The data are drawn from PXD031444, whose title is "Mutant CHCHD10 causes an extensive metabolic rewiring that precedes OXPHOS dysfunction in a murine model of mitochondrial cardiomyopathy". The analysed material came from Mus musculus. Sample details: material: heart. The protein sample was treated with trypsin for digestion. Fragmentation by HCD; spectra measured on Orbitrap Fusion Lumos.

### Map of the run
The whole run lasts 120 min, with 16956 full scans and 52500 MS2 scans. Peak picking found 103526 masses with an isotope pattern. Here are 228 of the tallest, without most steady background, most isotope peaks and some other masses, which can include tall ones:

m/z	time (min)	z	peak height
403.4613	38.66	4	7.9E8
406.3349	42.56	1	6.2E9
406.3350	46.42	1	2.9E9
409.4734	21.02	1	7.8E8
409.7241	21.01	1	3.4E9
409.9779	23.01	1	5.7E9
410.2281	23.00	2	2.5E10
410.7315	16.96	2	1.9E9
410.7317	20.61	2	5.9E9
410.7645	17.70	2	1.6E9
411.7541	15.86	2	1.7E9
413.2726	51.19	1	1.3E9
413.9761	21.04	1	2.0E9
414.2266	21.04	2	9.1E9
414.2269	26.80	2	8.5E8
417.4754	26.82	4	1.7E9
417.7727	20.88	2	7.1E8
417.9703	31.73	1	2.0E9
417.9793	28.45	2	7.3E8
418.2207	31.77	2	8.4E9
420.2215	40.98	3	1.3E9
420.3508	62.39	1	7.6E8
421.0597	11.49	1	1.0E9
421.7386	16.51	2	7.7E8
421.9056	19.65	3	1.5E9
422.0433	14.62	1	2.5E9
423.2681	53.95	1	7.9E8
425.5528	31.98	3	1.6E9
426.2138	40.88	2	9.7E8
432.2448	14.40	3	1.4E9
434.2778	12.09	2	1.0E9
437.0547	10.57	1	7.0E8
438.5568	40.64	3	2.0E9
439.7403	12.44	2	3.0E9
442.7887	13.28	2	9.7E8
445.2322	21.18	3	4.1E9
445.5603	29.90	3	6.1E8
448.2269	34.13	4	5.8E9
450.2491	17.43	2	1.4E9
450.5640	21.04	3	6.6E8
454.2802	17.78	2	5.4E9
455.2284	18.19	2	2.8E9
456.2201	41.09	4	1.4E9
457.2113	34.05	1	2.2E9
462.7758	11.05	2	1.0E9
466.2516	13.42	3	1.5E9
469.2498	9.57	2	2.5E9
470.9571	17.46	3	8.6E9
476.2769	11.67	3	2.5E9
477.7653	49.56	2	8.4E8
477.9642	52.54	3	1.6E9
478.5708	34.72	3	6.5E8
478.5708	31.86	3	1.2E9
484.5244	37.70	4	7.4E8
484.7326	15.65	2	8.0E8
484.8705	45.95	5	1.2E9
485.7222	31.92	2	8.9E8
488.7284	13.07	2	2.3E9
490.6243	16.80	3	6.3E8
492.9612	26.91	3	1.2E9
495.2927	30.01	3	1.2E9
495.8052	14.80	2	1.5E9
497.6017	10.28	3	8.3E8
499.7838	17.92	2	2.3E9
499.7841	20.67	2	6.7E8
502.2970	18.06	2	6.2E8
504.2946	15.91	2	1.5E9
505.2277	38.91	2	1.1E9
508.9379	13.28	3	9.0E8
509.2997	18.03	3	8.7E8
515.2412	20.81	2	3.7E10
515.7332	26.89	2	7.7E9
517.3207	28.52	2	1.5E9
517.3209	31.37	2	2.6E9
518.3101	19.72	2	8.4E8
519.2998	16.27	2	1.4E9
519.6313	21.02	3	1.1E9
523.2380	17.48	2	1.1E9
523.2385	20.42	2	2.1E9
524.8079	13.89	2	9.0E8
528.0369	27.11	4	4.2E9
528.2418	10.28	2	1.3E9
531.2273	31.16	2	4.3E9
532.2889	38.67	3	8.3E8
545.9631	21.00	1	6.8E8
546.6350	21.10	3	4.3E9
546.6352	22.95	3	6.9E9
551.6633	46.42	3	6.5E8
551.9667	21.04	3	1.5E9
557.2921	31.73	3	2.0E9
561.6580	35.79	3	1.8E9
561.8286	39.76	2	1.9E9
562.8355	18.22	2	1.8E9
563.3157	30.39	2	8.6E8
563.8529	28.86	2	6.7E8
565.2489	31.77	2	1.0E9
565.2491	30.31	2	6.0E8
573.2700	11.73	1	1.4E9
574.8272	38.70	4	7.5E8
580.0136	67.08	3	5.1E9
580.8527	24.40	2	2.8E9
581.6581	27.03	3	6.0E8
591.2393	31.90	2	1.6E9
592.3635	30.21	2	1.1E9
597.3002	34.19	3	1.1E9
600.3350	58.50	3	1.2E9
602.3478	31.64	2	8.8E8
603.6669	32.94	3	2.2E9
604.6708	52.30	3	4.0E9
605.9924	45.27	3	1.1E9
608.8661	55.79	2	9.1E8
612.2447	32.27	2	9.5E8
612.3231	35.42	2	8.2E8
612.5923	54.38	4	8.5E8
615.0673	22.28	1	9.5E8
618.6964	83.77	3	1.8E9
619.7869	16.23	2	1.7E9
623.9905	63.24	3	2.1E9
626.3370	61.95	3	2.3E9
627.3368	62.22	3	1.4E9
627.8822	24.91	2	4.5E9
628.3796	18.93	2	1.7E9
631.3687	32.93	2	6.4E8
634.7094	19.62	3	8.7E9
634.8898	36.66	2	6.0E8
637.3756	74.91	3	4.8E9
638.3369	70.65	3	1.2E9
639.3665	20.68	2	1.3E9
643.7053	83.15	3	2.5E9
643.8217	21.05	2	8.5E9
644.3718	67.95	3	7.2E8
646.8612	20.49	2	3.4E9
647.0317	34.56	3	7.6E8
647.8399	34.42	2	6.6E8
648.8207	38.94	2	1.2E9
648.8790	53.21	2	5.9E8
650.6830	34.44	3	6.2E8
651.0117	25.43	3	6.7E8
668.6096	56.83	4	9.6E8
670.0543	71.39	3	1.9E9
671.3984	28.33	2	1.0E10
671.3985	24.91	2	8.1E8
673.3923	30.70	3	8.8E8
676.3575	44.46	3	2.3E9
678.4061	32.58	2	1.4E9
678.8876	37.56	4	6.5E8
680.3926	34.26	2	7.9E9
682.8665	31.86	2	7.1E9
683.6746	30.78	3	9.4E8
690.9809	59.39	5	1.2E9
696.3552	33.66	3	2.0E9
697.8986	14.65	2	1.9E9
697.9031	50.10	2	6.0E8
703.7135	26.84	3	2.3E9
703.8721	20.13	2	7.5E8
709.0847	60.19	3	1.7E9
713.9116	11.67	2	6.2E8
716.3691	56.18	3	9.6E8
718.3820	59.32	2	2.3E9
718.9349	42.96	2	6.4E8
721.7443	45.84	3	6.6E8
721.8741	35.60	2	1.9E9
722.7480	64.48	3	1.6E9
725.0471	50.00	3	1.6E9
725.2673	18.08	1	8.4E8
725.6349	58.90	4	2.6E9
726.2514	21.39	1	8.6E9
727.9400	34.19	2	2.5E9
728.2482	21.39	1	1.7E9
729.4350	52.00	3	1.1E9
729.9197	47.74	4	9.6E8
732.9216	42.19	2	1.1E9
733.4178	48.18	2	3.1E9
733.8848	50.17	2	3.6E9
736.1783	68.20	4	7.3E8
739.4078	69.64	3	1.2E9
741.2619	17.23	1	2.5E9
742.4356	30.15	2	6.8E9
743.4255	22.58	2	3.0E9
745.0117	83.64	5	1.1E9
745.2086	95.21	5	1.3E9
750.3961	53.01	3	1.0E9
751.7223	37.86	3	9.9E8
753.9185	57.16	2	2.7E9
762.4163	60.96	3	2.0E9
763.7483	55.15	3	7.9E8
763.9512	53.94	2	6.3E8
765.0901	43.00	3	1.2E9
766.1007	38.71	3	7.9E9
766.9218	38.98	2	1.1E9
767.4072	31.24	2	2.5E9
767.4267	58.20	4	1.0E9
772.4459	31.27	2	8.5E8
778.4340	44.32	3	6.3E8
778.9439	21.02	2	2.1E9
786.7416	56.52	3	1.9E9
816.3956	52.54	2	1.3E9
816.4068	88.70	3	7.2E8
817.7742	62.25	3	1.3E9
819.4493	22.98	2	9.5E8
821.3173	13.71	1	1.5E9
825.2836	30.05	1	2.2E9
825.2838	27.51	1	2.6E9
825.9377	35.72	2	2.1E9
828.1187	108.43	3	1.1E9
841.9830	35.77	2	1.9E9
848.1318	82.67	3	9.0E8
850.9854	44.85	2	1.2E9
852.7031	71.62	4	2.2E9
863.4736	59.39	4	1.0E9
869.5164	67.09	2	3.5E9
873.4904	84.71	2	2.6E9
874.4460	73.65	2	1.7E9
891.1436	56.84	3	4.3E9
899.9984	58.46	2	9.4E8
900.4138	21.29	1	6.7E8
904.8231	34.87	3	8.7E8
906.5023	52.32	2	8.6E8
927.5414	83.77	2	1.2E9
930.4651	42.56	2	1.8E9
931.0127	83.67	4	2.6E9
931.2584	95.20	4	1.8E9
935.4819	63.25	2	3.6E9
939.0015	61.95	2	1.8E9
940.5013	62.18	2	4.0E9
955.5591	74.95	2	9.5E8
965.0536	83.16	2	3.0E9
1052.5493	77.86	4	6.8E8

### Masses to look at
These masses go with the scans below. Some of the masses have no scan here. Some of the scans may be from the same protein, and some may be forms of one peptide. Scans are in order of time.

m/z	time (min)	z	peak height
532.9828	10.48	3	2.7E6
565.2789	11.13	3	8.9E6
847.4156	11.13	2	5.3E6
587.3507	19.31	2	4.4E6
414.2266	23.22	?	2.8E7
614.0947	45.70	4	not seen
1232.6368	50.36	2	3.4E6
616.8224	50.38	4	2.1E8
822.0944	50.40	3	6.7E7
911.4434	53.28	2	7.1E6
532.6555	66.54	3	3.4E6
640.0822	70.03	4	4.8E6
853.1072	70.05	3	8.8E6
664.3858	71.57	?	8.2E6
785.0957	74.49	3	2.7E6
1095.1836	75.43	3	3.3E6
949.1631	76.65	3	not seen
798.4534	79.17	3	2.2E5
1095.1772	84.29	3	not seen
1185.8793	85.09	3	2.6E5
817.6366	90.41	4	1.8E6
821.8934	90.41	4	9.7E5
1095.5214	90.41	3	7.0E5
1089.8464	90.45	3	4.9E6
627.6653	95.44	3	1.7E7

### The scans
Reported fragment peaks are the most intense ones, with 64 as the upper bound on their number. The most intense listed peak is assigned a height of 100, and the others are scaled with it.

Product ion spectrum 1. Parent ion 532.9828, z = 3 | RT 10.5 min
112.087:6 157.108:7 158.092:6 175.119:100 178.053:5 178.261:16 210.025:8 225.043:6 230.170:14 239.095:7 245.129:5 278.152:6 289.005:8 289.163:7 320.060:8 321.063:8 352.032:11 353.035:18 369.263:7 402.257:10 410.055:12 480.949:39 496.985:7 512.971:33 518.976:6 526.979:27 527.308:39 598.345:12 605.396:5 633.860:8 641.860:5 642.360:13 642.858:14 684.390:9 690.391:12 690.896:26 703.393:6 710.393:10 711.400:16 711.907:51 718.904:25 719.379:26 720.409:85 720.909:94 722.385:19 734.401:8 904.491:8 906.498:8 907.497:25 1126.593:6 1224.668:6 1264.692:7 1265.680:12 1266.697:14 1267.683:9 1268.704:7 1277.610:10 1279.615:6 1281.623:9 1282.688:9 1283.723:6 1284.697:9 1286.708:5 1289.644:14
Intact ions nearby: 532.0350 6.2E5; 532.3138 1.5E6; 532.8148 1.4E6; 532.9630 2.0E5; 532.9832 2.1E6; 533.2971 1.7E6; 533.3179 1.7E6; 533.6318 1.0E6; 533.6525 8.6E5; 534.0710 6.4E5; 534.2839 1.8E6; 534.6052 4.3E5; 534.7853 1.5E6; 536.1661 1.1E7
Likeliest peptide: (+304.21)-K(+304.21)AEEEARR
Estimated probability: 90%
Not ruled out: none
Protein: Nexilin (Nexn, Q7TPW1)
Peaks accounted for: R-NH3 immonium 112.087, y1-H2O 157.108, y1-NH3 158.092, y1 175.119, b1^2 369.263, y3 402.257, precursor-H2O^3 526.979, precursor-NH3^3 527.308, b5^2 598.345, b6^2 633.860, b7-NH3^2 703.393, b7^2 711.907, b6 1266.697

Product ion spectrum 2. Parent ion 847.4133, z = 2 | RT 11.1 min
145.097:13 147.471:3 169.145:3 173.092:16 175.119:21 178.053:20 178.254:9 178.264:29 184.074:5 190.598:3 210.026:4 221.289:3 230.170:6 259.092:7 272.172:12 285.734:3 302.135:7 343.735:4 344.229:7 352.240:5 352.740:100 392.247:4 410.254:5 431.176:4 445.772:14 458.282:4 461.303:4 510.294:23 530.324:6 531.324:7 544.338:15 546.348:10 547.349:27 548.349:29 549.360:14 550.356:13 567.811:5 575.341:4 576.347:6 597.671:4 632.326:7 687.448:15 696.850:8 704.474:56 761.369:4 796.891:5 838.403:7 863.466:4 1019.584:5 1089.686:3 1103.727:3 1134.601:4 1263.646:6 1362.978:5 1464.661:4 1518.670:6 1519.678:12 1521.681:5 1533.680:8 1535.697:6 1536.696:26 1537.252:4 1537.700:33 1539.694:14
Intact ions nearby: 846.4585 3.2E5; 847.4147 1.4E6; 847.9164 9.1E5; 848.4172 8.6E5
Likeliest peptide: TAEEEDEADPK(+304.21)R
Estimated probability: 99%
Not ruled out: none
Protein: Ptms protein (Ptms, Q66JR8)
Peaks accounted for: a2 145.097, b2 173.092, y1 175.119, b3 302.135, b4 431.176, y6^2 510.294, y7^2 567.811, y8^2 632.326, y3-NH3 687.448, y9^2 696.850, y3 704.474, y10^2 761.369, y11^2 796.891, precursor-H2O^2 838.403, y6 1019.584, y7 1134.601, y8 1263.646

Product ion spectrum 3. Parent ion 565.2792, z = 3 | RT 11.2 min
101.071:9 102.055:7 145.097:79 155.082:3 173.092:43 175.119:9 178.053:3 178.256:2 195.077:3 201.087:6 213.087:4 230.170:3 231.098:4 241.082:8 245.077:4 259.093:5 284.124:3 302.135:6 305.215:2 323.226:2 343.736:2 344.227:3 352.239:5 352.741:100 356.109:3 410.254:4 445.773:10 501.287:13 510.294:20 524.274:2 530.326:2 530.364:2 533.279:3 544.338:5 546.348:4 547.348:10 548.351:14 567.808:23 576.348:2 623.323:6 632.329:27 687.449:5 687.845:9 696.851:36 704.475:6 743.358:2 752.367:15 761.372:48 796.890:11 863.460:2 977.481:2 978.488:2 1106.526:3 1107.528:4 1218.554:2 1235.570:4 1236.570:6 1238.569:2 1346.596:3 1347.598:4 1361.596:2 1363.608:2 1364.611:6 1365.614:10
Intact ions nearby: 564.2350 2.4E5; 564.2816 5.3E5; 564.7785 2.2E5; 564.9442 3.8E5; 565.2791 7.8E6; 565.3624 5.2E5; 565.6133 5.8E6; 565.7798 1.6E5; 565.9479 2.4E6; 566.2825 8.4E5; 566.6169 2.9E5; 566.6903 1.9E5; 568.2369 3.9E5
The same neutral mass as scan 2, in a different charge state and at about the same time. The peaks in common include that scan's y1, y3, y6^2, y7^2, y8^2, y9^2, y10^2 and y11^2.
Likeliest peptide: TAEEEDEADPK(+304.21)R
Estimated probability: 99%
Not ruled out: none
Protein: Ptms protein (Ptms, Q66JR8)
Peaks accounted for: E immonium 102.055, a2 145.097, b2-H2O 155.082, b2 173.092, y1 175.119, internal-AE 201.087, internal-DP 213.087, internal-EE-CO 231.098, internal-EE-H2O 241.082, internal-ED 245.077, internal-EE 259.093, b3-H2O 284.124, b3 302.135, tag ion 305.215, y3-NH3^2 344.227, y3^2 352.741, y4^2 410.254, y5^2 445.773, y6-H2O^2 501.287, y6^2 510.294, internal-PK(+304.21) 530.364, y7^2 567.808, y8-H2O^2 623.323, y8^2 632.329, y3-NH3 687.449, y9-H2O^2 687.845, y9^2 696.851, y3 704.475, y10-H2O^2 752.367, y10^2 761.372, y11^2 796.890

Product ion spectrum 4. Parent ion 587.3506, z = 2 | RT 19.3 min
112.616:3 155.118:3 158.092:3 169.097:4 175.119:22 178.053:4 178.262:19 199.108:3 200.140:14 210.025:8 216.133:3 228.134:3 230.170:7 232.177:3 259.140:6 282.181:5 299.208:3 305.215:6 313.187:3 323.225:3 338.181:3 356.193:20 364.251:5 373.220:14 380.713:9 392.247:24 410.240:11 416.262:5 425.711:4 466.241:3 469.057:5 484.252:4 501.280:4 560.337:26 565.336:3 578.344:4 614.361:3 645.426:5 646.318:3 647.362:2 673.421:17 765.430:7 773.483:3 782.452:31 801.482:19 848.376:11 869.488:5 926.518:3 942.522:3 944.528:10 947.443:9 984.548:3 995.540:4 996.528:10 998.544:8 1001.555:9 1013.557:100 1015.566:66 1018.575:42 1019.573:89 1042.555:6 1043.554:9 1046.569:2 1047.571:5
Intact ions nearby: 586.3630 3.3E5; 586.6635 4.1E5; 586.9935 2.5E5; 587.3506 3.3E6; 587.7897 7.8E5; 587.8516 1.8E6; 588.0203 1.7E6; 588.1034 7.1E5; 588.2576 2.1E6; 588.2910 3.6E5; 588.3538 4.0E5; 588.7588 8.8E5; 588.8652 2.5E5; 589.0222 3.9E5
Likeliest peptide: (+304.21)-SPALQPTR
Estimated probability: 95%
Not ruled out: none
Protein: a variant or close relative of Actin-binding LIM protein 1 (Ablim1, Q8K4G5)
Peaks accounted for: y1-NH3 158.092, y1 175.119, y2-NH3 259.140, internal-PAL 282.181, tag ion 305.215, internal-ALQ 313.187, y3-NH3 356.193, a1 364.251, y3 373.220, b1 392.247, internal-PALQ 410.240, y4-NH3 484.252, y4 501.280, b3 560.337, precursor-H2O^2 578.344, y5 614.361, a4 645.426, b4 673.421, y7-NH3 765.430, a5 773.483, y7 782.452, b5 801.482

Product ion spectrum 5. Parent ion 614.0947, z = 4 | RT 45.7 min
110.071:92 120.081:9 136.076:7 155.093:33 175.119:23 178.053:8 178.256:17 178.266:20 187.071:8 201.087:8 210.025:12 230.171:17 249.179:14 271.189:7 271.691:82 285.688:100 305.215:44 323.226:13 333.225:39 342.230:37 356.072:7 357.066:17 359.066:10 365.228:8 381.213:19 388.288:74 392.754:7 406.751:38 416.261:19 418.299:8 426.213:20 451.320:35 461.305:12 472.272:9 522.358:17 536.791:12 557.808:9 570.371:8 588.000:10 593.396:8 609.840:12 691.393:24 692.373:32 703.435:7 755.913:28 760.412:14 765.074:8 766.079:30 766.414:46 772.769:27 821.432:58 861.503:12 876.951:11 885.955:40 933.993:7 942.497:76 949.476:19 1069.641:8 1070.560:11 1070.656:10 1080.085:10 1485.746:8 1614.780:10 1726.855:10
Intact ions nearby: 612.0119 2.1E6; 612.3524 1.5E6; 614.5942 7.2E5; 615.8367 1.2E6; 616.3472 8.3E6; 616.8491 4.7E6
Likeliest peptide: HK(+304.21)LEMEK(+304.21)QEFEQLR
Estimated probability: 99%
Not ruled out: none
Protein: Nexilin (Nexn, Q7TPW1)
Peaks accounted for: H immonium 110.071, F immonium 120.081, y1 175.119, b2^2 285.688, tag ion 305.215, b3-H2O^2 333.225, b3^2 342.230, b4^2 406.751, y3 416.261, b5^2 472.272, b6^2 536.791, b2 570.371, b9^3 588.000, precursor-NH3^4 609.840, y8^2 691.393, y5 692.373, y9^2 755.913, b13^3 760.412, y13^3 772.769, y10^2 821.432, y11-H2O^2 876.951, y11^2 885.955, y12^2 942.497, y7 949.476

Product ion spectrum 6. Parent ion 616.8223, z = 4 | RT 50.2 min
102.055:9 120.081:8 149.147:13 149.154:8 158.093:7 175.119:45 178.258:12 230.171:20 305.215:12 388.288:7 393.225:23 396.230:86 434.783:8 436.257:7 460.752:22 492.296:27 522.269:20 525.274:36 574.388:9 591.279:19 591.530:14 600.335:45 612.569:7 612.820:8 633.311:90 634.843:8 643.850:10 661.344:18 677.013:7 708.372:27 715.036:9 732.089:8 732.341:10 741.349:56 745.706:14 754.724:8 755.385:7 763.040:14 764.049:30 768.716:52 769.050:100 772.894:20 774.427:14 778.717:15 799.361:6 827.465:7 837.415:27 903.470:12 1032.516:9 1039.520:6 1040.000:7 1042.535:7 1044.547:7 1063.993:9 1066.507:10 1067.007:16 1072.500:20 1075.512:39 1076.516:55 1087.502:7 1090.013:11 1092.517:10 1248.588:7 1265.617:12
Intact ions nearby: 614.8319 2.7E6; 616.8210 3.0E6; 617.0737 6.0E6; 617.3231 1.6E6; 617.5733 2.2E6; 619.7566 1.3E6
Likeliest peptide: (+304.21)-MK(+304.21)DTDSEEEIREAFR
Estimated probability: 99%
Not ruled out: none
Protein: Calmodulin-1 (Calm1, P0DP26) (or a close relative)
Peaks accounted for: E immonium 102.055, F immonium 120.081, y1-NH3 158.093, y1 175.119, tag ion 305.215, y3 393.225, y6^2 396.230, b2^2 434.783, b1 436.257, y7^2 460.752, b3^2 492.296, y4 522.269, y8^2 525.274, b5^2 600.335, precursor-NH3^4 612.569, precursor-NH3^4 M+1 612.820, y10^2 633.311, b6-H2O^2 634.843, b6^2 643.850, y5-NH3 661.344, y14^3 677.013, b7^2 708.372, b13^3 715.036, y12-H2O^2 732.341, y12^2 741.349, b8^2 772.894, y6-NH3 774.427, b9^2 837.415, y7-NH3 903.470, y8-NH3 1032.516, y10-NH3 1248.588, y10 1265.617

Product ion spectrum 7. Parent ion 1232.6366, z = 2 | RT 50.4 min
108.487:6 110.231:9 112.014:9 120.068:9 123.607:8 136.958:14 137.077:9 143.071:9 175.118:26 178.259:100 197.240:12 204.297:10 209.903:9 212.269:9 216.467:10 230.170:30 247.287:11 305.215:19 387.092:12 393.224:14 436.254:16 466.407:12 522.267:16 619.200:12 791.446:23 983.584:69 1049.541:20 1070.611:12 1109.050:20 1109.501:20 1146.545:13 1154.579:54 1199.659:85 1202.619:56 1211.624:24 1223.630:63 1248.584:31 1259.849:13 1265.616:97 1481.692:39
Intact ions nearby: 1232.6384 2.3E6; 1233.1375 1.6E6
The same neutral mass as scan 6, in a different charge state and at about the same time. The peaks in common include that scan's b1, y1, y3, y4 and y10.
Likeliest peptide: (+304.21)-MK(+304.21)DTDSEEEIREAFR
Estimated probability: 99%
Not ruled out: none
Protein: Calmodulin-1 (Calm1, P0DP26) (or a close relative)
Peaks accounted for: y1 175.118, tag ion 305.215, y3 393.224, b1 436.254, y4 522.267, y6 791.446, b3 983.584, y8 1049.541, b5 1199.659, precursor-H2O^2 1223.630, y10-NH3 1248.584, y10 1265.616, y12 1481.692

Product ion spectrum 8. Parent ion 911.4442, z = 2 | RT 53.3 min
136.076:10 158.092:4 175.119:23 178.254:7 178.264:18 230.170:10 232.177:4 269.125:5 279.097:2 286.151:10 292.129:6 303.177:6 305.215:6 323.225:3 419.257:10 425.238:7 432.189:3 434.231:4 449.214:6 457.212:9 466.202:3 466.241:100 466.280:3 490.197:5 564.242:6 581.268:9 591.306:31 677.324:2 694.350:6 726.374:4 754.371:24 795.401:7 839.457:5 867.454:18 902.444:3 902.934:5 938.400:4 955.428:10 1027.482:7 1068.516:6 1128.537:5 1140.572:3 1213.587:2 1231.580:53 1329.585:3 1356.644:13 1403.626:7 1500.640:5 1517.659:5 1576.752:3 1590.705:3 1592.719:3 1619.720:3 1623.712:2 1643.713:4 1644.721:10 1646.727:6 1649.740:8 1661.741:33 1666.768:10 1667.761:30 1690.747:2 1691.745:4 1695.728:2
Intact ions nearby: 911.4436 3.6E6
Likeliest peptide: (+304.21)-NGDYLC(+57.02)TLDYQR
Estimated probability: 99%
Not ruled out: none
Protein: Actin-binding LIM protein 1 (Ablim1, Q8K4G5)
Peaks accounted for: Y immonium 136.076, y1-NH3 158.092, y1 175.119, internal-DY 279.097, y2-NH3 286.151, internal-YQ 292.129, y2 303.177, tag ion 305.215, b1 419.257, y3-NH3 449.214, y3 466.241, internal-C(+57.02)TLD 490.197, y4-NH3 564.242, y4 581.268, b3 591.306, y5-NH3 677.324, y5 694.350, a4 726.374, b4 754.371, y6 795.401, a5 839.457, b5 867.454, precursor-H2O^2 902.444, precursor-NH3^2 902.934, y7-NH3 938.400, y7 955.428, b6 1027.482, y8 1068.516, b7 1128.537, y9 1231.580, y10-NH3 1329.585, b9 1356.644, y11 1403.626

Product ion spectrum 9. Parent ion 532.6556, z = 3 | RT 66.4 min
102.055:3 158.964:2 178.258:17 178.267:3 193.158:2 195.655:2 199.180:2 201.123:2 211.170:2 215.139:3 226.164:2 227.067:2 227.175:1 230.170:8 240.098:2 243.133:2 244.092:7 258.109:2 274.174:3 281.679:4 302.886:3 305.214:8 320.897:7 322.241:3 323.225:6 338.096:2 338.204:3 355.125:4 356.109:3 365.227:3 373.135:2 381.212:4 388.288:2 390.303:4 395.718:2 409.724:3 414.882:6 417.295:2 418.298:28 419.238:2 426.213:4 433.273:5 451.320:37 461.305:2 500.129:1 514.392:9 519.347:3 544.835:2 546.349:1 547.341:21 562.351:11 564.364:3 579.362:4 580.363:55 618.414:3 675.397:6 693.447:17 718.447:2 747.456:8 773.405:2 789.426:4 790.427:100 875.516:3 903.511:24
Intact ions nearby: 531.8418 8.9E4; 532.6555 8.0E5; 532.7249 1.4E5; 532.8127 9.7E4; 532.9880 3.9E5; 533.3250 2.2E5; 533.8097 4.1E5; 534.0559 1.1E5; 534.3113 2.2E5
Likeliest peptide: (+304.21)-IEQDLLEK(+304.21)
Estimated probability: 99%
Not ruled out: none
Protein: Nexilin (Nexn, Q7TPW1)
Peaks accounted for: E immonium 102.055, internal-LL-CO 199.180, internal-LE-CO 215.139, y1^2 226.164, internal-LL 227.175, internal-EQ-H2O 240.098, internal-LE 243.133, internal-QD 244.092, internal-EQ 258.109, y2-H2O^2 281.679, tag ion 305.214, internal-EQD-H2O 355.125, internal-EQD 373.135, a1 390.303, b1 418.298, y1 451.320, a2 519.347, b2 547.341, y2-H2O 562.351, y2 580.363, b3 675.397, y3 693.447, b4-NH3 773.405, b4 790.427, a5 875.516, b5 903.511

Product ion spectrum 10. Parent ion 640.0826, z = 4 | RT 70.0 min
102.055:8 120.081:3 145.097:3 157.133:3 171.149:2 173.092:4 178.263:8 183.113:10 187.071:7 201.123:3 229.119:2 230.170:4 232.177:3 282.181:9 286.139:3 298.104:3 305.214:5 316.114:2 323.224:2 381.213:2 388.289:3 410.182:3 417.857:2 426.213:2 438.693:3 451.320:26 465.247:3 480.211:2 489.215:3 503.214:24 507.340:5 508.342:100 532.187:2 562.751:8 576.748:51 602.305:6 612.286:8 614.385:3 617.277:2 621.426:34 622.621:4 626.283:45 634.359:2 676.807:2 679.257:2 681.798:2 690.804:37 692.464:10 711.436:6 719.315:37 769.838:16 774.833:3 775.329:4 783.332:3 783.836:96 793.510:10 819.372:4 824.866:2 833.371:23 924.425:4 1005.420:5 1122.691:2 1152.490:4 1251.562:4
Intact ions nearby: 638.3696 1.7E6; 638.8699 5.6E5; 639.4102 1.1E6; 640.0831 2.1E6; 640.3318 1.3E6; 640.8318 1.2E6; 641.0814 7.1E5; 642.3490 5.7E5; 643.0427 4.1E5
Likeliest peptide: (+304.21)-C(+57.02)HGC(+57.02)GEFVEGEVVTALGK(+304.21)
Estimated probability: 99%
Not ruled out: none
Protein: Actin-binding LIM protein 1 (Ablim1, Q8K4G5)
Peaks accounted for: E immonium 102.055, F immonium 120.081, internal-TA-CO 145.097, internal-TA 173.092, internal-VT-H2O 183.113, internal-GE 187.071, internal-VT 201.123, internal-VE 229.119, internal-VEG 286.139, internal-EGE-H2O 298.104, tag ion 305.214, internal-EGE 316.114, b4^2 410.182, b5^2 438.693, y1 451.320, b1 465.247, b6^2 503.214, y2 508.342, b7^2 576.748, b2 602.305, b8-H2O^2 617.277, y3 621.426, b8^2 626.283, b9-H2O^2 681.798, b9^2 690.804, y4 692.464, b10^2 719.315, b11-H2O^2 774.833, b11-H2O^2 M+1 775.329, b11^2 783.836, y5 793.510, b12^2 833.371, b14-H2O^2 924.425, b6 1005.420, b7 1152.490, b8 1251.562

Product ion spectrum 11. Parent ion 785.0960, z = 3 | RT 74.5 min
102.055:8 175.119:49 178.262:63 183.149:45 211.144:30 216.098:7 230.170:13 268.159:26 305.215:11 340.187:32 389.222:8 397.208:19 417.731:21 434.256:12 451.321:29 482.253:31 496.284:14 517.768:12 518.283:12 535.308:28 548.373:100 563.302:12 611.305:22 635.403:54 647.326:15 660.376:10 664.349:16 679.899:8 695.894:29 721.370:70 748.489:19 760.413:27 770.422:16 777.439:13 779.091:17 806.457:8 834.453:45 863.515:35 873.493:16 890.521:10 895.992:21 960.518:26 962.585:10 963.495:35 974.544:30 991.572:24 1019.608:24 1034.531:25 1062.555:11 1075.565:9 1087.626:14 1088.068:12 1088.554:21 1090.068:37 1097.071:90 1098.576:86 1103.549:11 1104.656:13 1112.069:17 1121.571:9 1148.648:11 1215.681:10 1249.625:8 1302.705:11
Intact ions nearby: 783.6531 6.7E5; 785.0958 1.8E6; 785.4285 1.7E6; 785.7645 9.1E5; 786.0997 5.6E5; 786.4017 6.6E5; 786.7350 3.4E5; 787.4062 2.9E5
Likeliest peptide: (+304.21)-EETGIEASQLTIIEGFRR
Estimated probability: 99%
Not ruled out: none
Protein: Bis(5'-nucleosyl)-tetraphosphatase [asymmetrical] (Nudt2, P56380)
Peaks accounted for: E immonium 102.055, y1 175.119, internal-SQ 216.098, y4^2 268.159, tag ion 305.215, y6^2 389.222, b1 434.256, y8^2 496.284, y4-NH3 518.283, y4 535.308, b2 563.302, y5-NH3 647.326, y11^2 660.376, b3 664.349, y12^2 695.894, b4 721.370, y13^2 760.413, y6 777.439, precursor-H2O^3 779.091, a5 806.457, b5 834.453, y7-NH3 873.493, y7 890.521, y16^2 895.992, y17^2 960.518, b6 963.495, y8-NH3 974.544, y8 991.572, b7 1034.531, y9-NH3 1087.626, b17^2 1090.068, b8-H2O 1103.549, y9 1104.656, b8 1121.571, y10-NH3 1215.681, b9 1249.625, y11-NH3 1302.705

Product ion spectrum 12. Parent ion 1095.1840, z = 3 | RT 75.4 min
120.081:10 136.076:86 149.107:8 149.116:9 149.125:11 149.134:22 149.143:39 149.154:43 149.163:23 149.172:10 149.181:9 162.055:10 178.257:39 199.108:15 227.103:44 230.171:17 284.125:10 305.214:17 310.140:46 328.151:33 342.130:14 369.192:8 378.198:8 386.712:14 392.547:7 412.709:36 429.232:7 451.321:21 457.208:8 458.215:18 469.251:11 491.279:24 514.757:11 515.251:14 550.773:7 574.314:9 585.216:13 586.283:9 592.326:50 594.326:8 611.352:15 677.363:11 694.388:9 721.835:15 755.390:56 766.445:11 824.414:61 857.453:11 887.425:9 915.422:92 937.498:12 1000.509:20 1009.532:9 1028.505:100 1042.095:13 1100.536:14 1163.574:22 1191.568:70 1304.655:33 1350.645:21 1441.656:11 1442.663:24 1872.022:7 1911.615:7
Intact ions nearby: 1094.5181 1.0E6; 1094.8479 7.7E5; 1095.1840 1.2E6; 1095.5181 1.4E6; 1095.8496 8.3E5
Likeliest peptide: (+304.21)-GETYC(+57.02)LYLPETFPEDGGEYM(+15.99)C(+57.02)K(+304.21)
Estimated probability: 90%
Not ruled out: none
Protein: Nexilin (Nexn, Q7TPW1)
Peaks accounted for: F immonium 120.081, Y immonium 136.076, tag ion 305.214, internal-PET-H2O 310.140, internal-PET 328.151, internal-PED 342.130, y1 451.321, b2 491.279, b3-H2O 574.314, internal-PEDGGE 585.216, b3 592.326, y2-NH3 594.326, y2 611.352, y3-CH4SO 694.388, b4 755.390, y4-CH4SO 857.453, a5 887.425, b5 915.422, a6 1000.509, b6 1028.505, y7-CH4SO 1100.536, a7 1163.574, b7 1191.568, b8 1304.655, y10-CH4SO 1441.656

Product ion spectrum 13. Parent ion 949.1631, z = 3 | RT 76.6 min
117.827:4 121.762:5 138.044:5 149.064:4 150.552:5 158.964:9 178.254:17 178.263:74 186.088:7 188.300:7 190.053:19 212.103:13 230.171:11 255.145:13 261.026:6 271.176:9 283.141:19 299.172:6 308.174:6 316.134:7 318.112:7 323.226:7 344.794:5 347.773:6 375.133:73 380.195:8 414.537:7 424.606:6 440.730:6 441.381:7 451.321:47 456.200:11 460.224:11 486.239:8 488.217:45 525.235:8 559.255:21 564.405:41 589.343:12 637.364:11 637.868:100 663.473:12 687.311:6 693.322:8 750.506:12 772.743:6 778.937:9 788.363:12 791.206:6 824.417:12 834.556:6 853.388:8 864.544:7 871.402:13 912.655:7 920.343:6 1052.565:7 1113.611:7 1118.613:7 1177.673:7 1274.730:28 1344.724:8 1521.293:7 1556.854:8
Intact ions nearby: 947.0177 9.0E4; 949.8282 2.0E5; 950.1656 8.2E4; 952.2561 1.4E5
Likeliest peptide: (+42.01)-M(+15.99)QGLAQTTMAVVPGGAPPSENSVIK(+304.21)
Estimated probability: 99%
Not ruled out: none
Protein: Membrane-spanning 4-domains subfamily A member 4D (Ms4a4d, Q99N05)
Peaks accounted for: internal-QG 186.088, b1 190.053, internal-PGG 212.103, internal-PGGA 283.141, internal-QGL 299.172, b2 318.112, b3 375.133, internal-PGGAP 380.195, y1 451.321, a4 460.224, b4 488.217, internal-PPSEN 525.235, b5 559.255, y2 564.405, y8^2 589.343, y9^2 637.868, y3 663.473, b6 687.311, y4 750.506, y13^2 778.937, b7 788.363, y5 864.544, b8-H2O 871.402, y8 1177.673, y9 1274.730, y13 1556.854

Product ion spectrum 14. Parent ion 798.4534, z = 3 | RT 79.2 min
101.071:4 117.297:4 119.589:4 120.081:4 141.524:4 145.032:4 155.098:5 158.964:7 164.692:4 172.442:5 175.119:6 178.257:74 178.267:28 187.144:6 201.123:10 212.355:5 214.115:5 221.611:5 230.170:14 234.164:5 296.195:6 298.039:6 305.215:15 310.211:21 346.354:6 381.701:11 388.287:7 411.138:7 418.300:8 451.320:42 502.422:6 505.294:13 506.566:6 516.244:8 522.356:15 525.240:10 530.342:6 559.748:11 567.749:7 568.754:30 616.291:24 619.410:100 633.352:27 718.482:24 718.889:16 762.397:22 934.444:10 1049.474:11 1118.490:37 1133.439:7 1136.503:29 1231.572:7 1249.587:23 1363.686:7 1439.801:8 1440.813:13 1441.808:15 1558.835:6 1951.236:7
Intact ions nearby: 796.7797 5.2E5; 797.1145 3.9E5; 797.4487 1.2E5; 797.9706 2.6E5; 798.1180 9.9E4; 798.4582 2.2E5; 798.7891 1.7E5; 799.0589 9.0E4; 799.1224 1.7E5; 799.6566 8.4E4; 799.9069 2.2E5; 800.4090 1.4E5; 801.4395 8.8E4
Likeliest peptide: (+304.21)-AEQEGDDSLLITVVPAK(+304.21)
Estimated probability: 99%
Not ruled out: none
Protein: a variant or close relative of Nexilin (Nexn, Q7TPW1)
Peaks accounted for: Q immonium 101.071, internal-SL 201.123, internal-VVP 296.195, tag ion 305.215, y3^2 310.211, y1 451.320, b2 505.294, y2 522.356, y3 619.410, b3 633.352, y4 718.482, b4 762.397, b6 934.444, b7 1049.474, b8-H2O 1118.490, b8 1136.503, b9-H2O 1231.572, b9 1249.587

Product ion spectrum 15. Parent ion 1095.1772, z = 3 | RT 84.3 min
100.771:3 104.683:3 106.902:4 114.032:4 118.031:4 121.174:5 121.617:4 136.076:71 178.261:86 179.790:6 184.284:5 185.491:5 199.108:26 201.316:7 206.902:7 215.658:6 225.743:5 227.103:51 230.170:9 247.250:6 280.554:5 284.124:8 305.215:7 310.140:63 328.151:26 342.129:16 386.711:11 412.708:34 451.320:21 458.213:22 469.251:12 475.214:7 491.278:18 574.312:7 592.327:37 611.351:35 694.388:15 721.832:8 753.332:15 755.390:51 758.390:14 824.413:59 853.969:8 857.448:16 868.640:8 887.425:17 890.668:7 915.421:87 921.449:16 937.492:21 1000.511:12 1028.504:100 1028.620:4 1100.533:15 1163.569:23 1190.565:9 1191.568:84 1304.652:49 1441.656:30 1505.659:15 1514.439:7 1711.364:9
Same precursor as scan 12, but 9 min later. The peaks in common include that scan's b3, b4, b5, b6, b7, b8, y1 and y2.
Likeliest peptide: (+304.21)-GETYC(+57.02)LYLPETFPEDGGEYM(+15.99)C(+57.02)K(+304.21)
Estimated probability: 99%
Not ruled out: none
Protein: Nexilin (Nexn, Q7TPW1)
Peaks accounted for: Y immonium 136.076, internal-PE-CO 199.108, internal-PE 227.103, tag ion 305.215, internal-PET-H2O 310.140, internal-PET 328.151, internal-PED 342.129, y1 451.320, b2 491.278, b3-H2O 574.312, b3 592.327, y2 611.351, y3-CH4SO 694.388, y10^2 753.332, b4 755.390, y3 758.390, y4-CH4SO 857.448, a5 887.425, b5 915.421, y4 921.449, a6 1000.511, b6 1028.504, y7-CH4SO 1100.533, a7 1163.569, b7 1191.568, b8 1304.652, y10-CH4SO 1441.656, y10 1505.659

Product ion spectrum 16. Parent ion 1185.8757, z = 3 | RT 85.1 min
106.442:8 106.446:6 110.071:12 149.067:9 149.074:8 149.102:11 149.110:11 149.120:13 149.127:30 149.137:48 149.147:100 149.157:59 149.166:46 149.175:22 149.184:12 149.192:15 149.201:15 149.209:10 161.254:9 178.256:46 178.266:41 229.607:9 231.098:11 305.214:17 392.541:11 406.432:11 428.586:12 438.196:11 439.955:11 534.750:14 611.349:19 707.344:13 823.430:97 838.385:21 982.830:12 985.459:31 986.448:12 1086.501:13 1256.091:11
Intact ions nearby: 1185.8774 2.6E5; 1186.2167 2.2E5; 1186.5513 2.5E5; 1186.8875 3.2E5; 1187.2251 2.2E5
Likeliest peptide: (+304.21)-C(+57.02)NQMFTEGEEMYLQGSTVWHPDC(+57.02)K(+304.21)
Estimated probability: 90%
Not ruled out: none
Protein: Actin-binding LIM protein 1 (Ablim1, Q8K4G5)
Peaks accounted for: H immonium 110.071, tag ion 305.214, y2 611.349, b3 707.344, y4 823.430, b4 838.385, b5 985.459, b6 1086.501

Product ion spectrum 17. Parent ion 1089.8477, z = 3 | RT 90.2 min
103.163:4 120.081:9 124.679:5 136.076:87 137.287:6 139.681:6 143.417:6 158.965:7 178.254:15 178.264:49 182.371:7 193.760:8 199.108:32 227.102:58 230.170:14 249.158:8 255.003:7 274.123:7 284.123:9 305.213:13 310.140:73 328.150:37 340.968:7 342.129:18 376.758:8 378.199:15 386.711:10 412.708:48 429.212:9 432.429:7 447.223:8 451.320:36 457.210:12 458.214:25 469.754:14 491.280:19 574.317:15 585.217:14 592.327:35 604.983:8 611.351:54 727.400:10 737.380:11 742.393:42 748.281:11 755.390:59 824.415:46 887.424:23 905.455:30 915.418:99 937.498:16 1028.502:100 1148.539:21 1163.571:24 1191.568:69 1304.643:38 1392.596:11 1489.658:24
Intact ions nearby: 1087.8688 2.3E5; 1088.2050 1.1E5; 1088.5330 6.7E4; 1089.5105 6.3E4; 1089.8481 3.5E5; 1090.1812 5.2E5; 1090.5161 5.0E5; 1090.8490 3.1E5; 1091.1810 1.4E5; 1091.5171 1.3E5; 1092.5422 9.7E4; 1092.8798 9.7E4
Against scan 15, this peptide measures about 15.99 Da lighter. Recurring here: scan 15's b3, b4, b5, b6, b7, b8, y1 and y2. Shifted by that mass: that scan's y3 to 742.393, y4 to 905.455, y10 to 1489.658.
Likeliest peptide: (+304.21)-GETYC(+57.02)LYLPETFPEDGGEYMC(+57.02)K(+304.21)
Estimated probability: 99%
Not ruled out: none
Protein: Nexilin (Nexn, Q7TPW1)
Peaks accounted for: F immonium 120.081, Y immonium 136.076, internal-PE-CO 199.108, internal-PE 227.102, internal-C(+57.02)L 274.123, tag ion 305.213, internal-PET-H2O 310.140, internal-PET 328.150, internal-PED 342.129, y1 451.320, b2 491.280, b3-H2O 574.317, internal-PEDGGE 585.217, b3 592.327, y2 611.351, a4 727.400, b4-H2O 737.380, y3 742.393, b4 755.390, a5 887.424, y4 905.455, b5 915.418, b6 1028.502, y7 1148.539, a7 1163.571, b7 1191.568, b8 1304.643, y10 1489.658

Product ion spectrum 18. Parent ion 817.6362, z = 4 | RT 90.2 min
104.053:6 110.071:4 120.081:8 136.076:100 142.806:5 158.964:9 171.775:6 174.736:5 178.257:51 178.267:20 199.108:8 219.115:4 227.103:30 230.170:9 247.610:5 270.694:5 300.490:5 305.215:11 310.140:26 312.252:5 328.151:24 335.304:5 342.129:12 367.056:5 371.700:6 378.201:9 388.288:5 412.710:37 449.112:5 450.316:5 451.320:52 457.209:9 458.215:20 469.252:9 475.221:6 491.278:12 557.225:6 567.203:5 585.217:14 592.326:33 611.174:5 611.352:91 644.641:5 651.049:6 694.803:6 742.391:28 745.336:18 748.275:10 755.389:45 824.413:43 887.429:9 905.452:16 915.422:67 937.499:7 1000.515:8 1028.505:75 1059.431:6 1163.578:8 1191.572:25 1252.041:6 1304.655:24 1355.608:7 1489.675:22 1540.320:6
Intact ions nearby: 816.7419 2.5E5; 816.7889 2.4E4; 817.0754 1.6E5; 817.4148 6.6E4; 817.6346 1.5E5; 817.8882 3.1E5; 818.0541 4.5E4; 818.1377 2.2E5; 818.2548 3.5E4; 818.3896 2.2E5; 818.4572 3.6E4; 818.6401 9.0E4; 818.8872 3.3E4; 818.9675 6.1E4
The same neutral mass as scan 17, at another charge and at about the same time. The peaks in common include that scan's b6, b7, b8, y1, y2, y3, y4 and y10.
Likeliest peptide: (+304.21)-GETYC(+57.02)LYLPETFPEDGGEYMC(+57.02)K(+304.21)
Estimated probability: 99%
Not ruled out: none
Protein: Nexilin (Nexn, Q7TPW1)
Peaks accounted for: M immonium 104.053, F immonium 120.081, Y immonium 136.076, internal-PE-CO 199.108, internal-PE 227.103, tag ion 305.215, internal-PET-H2O 310.140, internal-PET 328.151, internal-PED 342.129, y3^2 371.700, y1 451.320, internal-PETF 475.221, b2 491.278, internal-PEDGGE 585.217, b3 592.326, y2 611.352, y3 742.391, y10^2 745.336, b4 755.389, a5 887.429, y4 905.452, b5 915.422, a6 1000.515, b6 1028.505, a7 1163.578, b7 1191.572, b8 1304.655, y10 1489.675

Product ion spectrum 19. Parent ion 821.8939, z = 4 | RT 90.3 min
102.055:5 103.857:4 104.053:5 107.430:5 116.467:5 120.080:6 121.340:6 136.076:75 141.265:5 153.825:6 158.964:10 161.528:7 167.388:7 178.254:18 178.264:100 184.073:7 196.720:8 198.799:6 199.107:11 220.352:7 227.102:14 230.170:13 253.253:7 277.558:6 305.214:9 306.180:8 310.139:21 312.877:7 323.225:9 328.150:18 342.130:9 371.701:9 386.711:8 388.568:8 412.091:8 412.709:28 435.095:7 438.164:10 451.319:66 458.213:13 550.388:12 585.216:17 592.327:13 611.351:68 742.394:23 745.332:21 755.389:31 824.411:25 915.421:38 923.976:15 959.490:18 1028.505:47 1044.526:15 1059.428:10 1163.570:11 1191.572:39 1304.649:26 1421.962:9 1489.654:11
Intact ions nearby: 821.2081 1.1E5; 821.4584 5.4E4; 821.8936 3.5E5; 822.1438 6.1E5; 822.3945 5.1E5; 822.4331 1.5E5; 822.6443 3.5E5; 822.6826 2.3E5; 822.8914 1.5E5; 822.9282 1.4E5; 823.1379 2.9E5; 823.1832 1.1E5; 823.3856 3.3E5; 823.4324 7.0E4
Likeliest peptide: (+304.21)-GETYC(+57.02)LYLP(+15.99)ETFPEDGGEYMC(+57.02)K(+304.21) with an M+1 precursor
Estimated probability: 90%
Not ruled out: none
Protein: Nexilin (Nexn, Q7TPW1)
Peaks accounted for: E immonium 102.055, M immonium 104.053, F immonium 120.080, Y immonium 136.076, internal-PE-CO 199.107, internal-PE 227.102, tag ion 305.214, y2^2 306.180, internal-PED 342.130, y3^2 371.701, y1 451.319, internal-PEDGGE 585.216, b3 592.327, y2 611.351, y3 742.394, y10^2 745.332, b4 755.389, b5 915.421, b6 1028.505, a7 1163.570, b7 1191.572, b8 1304.649, y10 1489.654

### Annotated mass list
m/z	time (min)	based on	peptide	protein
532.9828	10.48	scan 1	(+304.21)-K(+304.21)AEEEARR	Nexn
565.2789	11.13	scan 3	TAEEEDEADPK(+304.21)R	Ptms
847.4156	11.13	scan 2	TAEEEDEADPK(+304.21)R	Ptms
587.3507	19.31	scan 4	(+304.21)-SPALQPTR	a variant or close relative of Ablim1
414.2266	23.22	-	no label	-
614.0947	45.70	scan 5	HK(+304.21)LEMEK(+304.21)QEFEQLR	Nexn
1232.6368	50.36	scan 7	(+304.21)-MK(+304.21)DTDSEEEIREAFR	Calm1 (or a close relative)
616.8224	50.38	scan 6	(+304.21)-MK(+304.21)DTDSEEEIREAFR	Calm1 (or a close relative)
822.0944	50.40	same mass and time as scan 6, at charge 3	(+304.21)-MK(+304.21)DTDSEEEIREAFR	Calm1 (or a close relative)
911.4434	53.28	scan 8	(+304.21)-NGDYLC(+57.02)TLDYQR	Ablim1
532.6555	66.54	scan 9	(+304.21)-IEQDLLEK(+304.21)	Nexn
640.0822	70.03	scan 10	(+304.21)-C(+57.02)HGC(+57.02)GEFVEGEVVTALGK(+304.21)	Ablim1
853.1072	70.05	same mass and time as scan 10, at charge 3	(+304.21)-C(+57.02)HGC(+57.02)GEFVEGEVVTALGK(+304.21)	Ablim1
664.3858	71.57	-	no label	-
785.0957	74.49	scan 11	(+304.21)-EETGIEASQLTIIEGFRR	Nudt2
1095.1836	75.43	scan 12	(+304.21)-GETYC(+57.02)LYLPETFPEDGGEYM(+15.99)C(+57.02)K(+304.21)	Nexn
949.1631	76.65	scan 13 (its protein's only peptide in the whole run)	(+42.01)-M(+15.99)QGLAQTTMAVVPGGAPPSENSVIK(+304.21)	Ms4a4d (rests on one peptide)
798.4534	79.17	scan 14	(+304.21)-AEQEGDDSLLITVVPAK(+304.21)	a variant or close relative of Nexn
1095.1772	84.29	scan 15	(+304.21)-GETYC(+57.02)LYLPETFPEDGGEYM(+15.99)C(+57.02)K(+304.21)	Nexn
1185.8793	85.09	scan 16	(+304.21)-C(+57.02)NQMFTEGEEMYLQGSTVWHPDC(+57.02)K(+304.21)	Ablim1
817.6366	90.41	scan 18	(+304.21)-GETYC(+57.02)LYLPETFPEDGGEYMC(+57.02)K(+304.21)	Nexn
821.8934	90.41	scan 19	(+304.21)-GETYC(+57.02)LYLP(+15.99)ETFPEDGGEYMC(+57.02)K(+304.21) with an M+1 precursor	Nexn
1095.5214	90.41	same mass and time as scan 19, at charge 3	(+304.21)-GETYC(+57.02)LYLP(+15.99)ETFPEDGGEYMC(+57.02)K(+304.21) with an M+1 precursor	Nexn
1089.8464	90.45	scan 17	(+304.21)-GETYC(+57.02)LYLPETFPEDGGEYMC(+57.02)K(+304.21)	Nexn
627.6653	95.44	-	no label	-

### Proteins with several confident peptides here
- Scans 1, 5, 9, 12, 14, 15, 17, 18 and 19: 5 peptides of Nexilin (Nexn, Q7TPW1) or of its close relatives.
- Scans 4, 8, 10 and 16: 4 peptides of Actin-binding LIM protein 1 (Ablim1, Q8K4G5) or of its close relatives.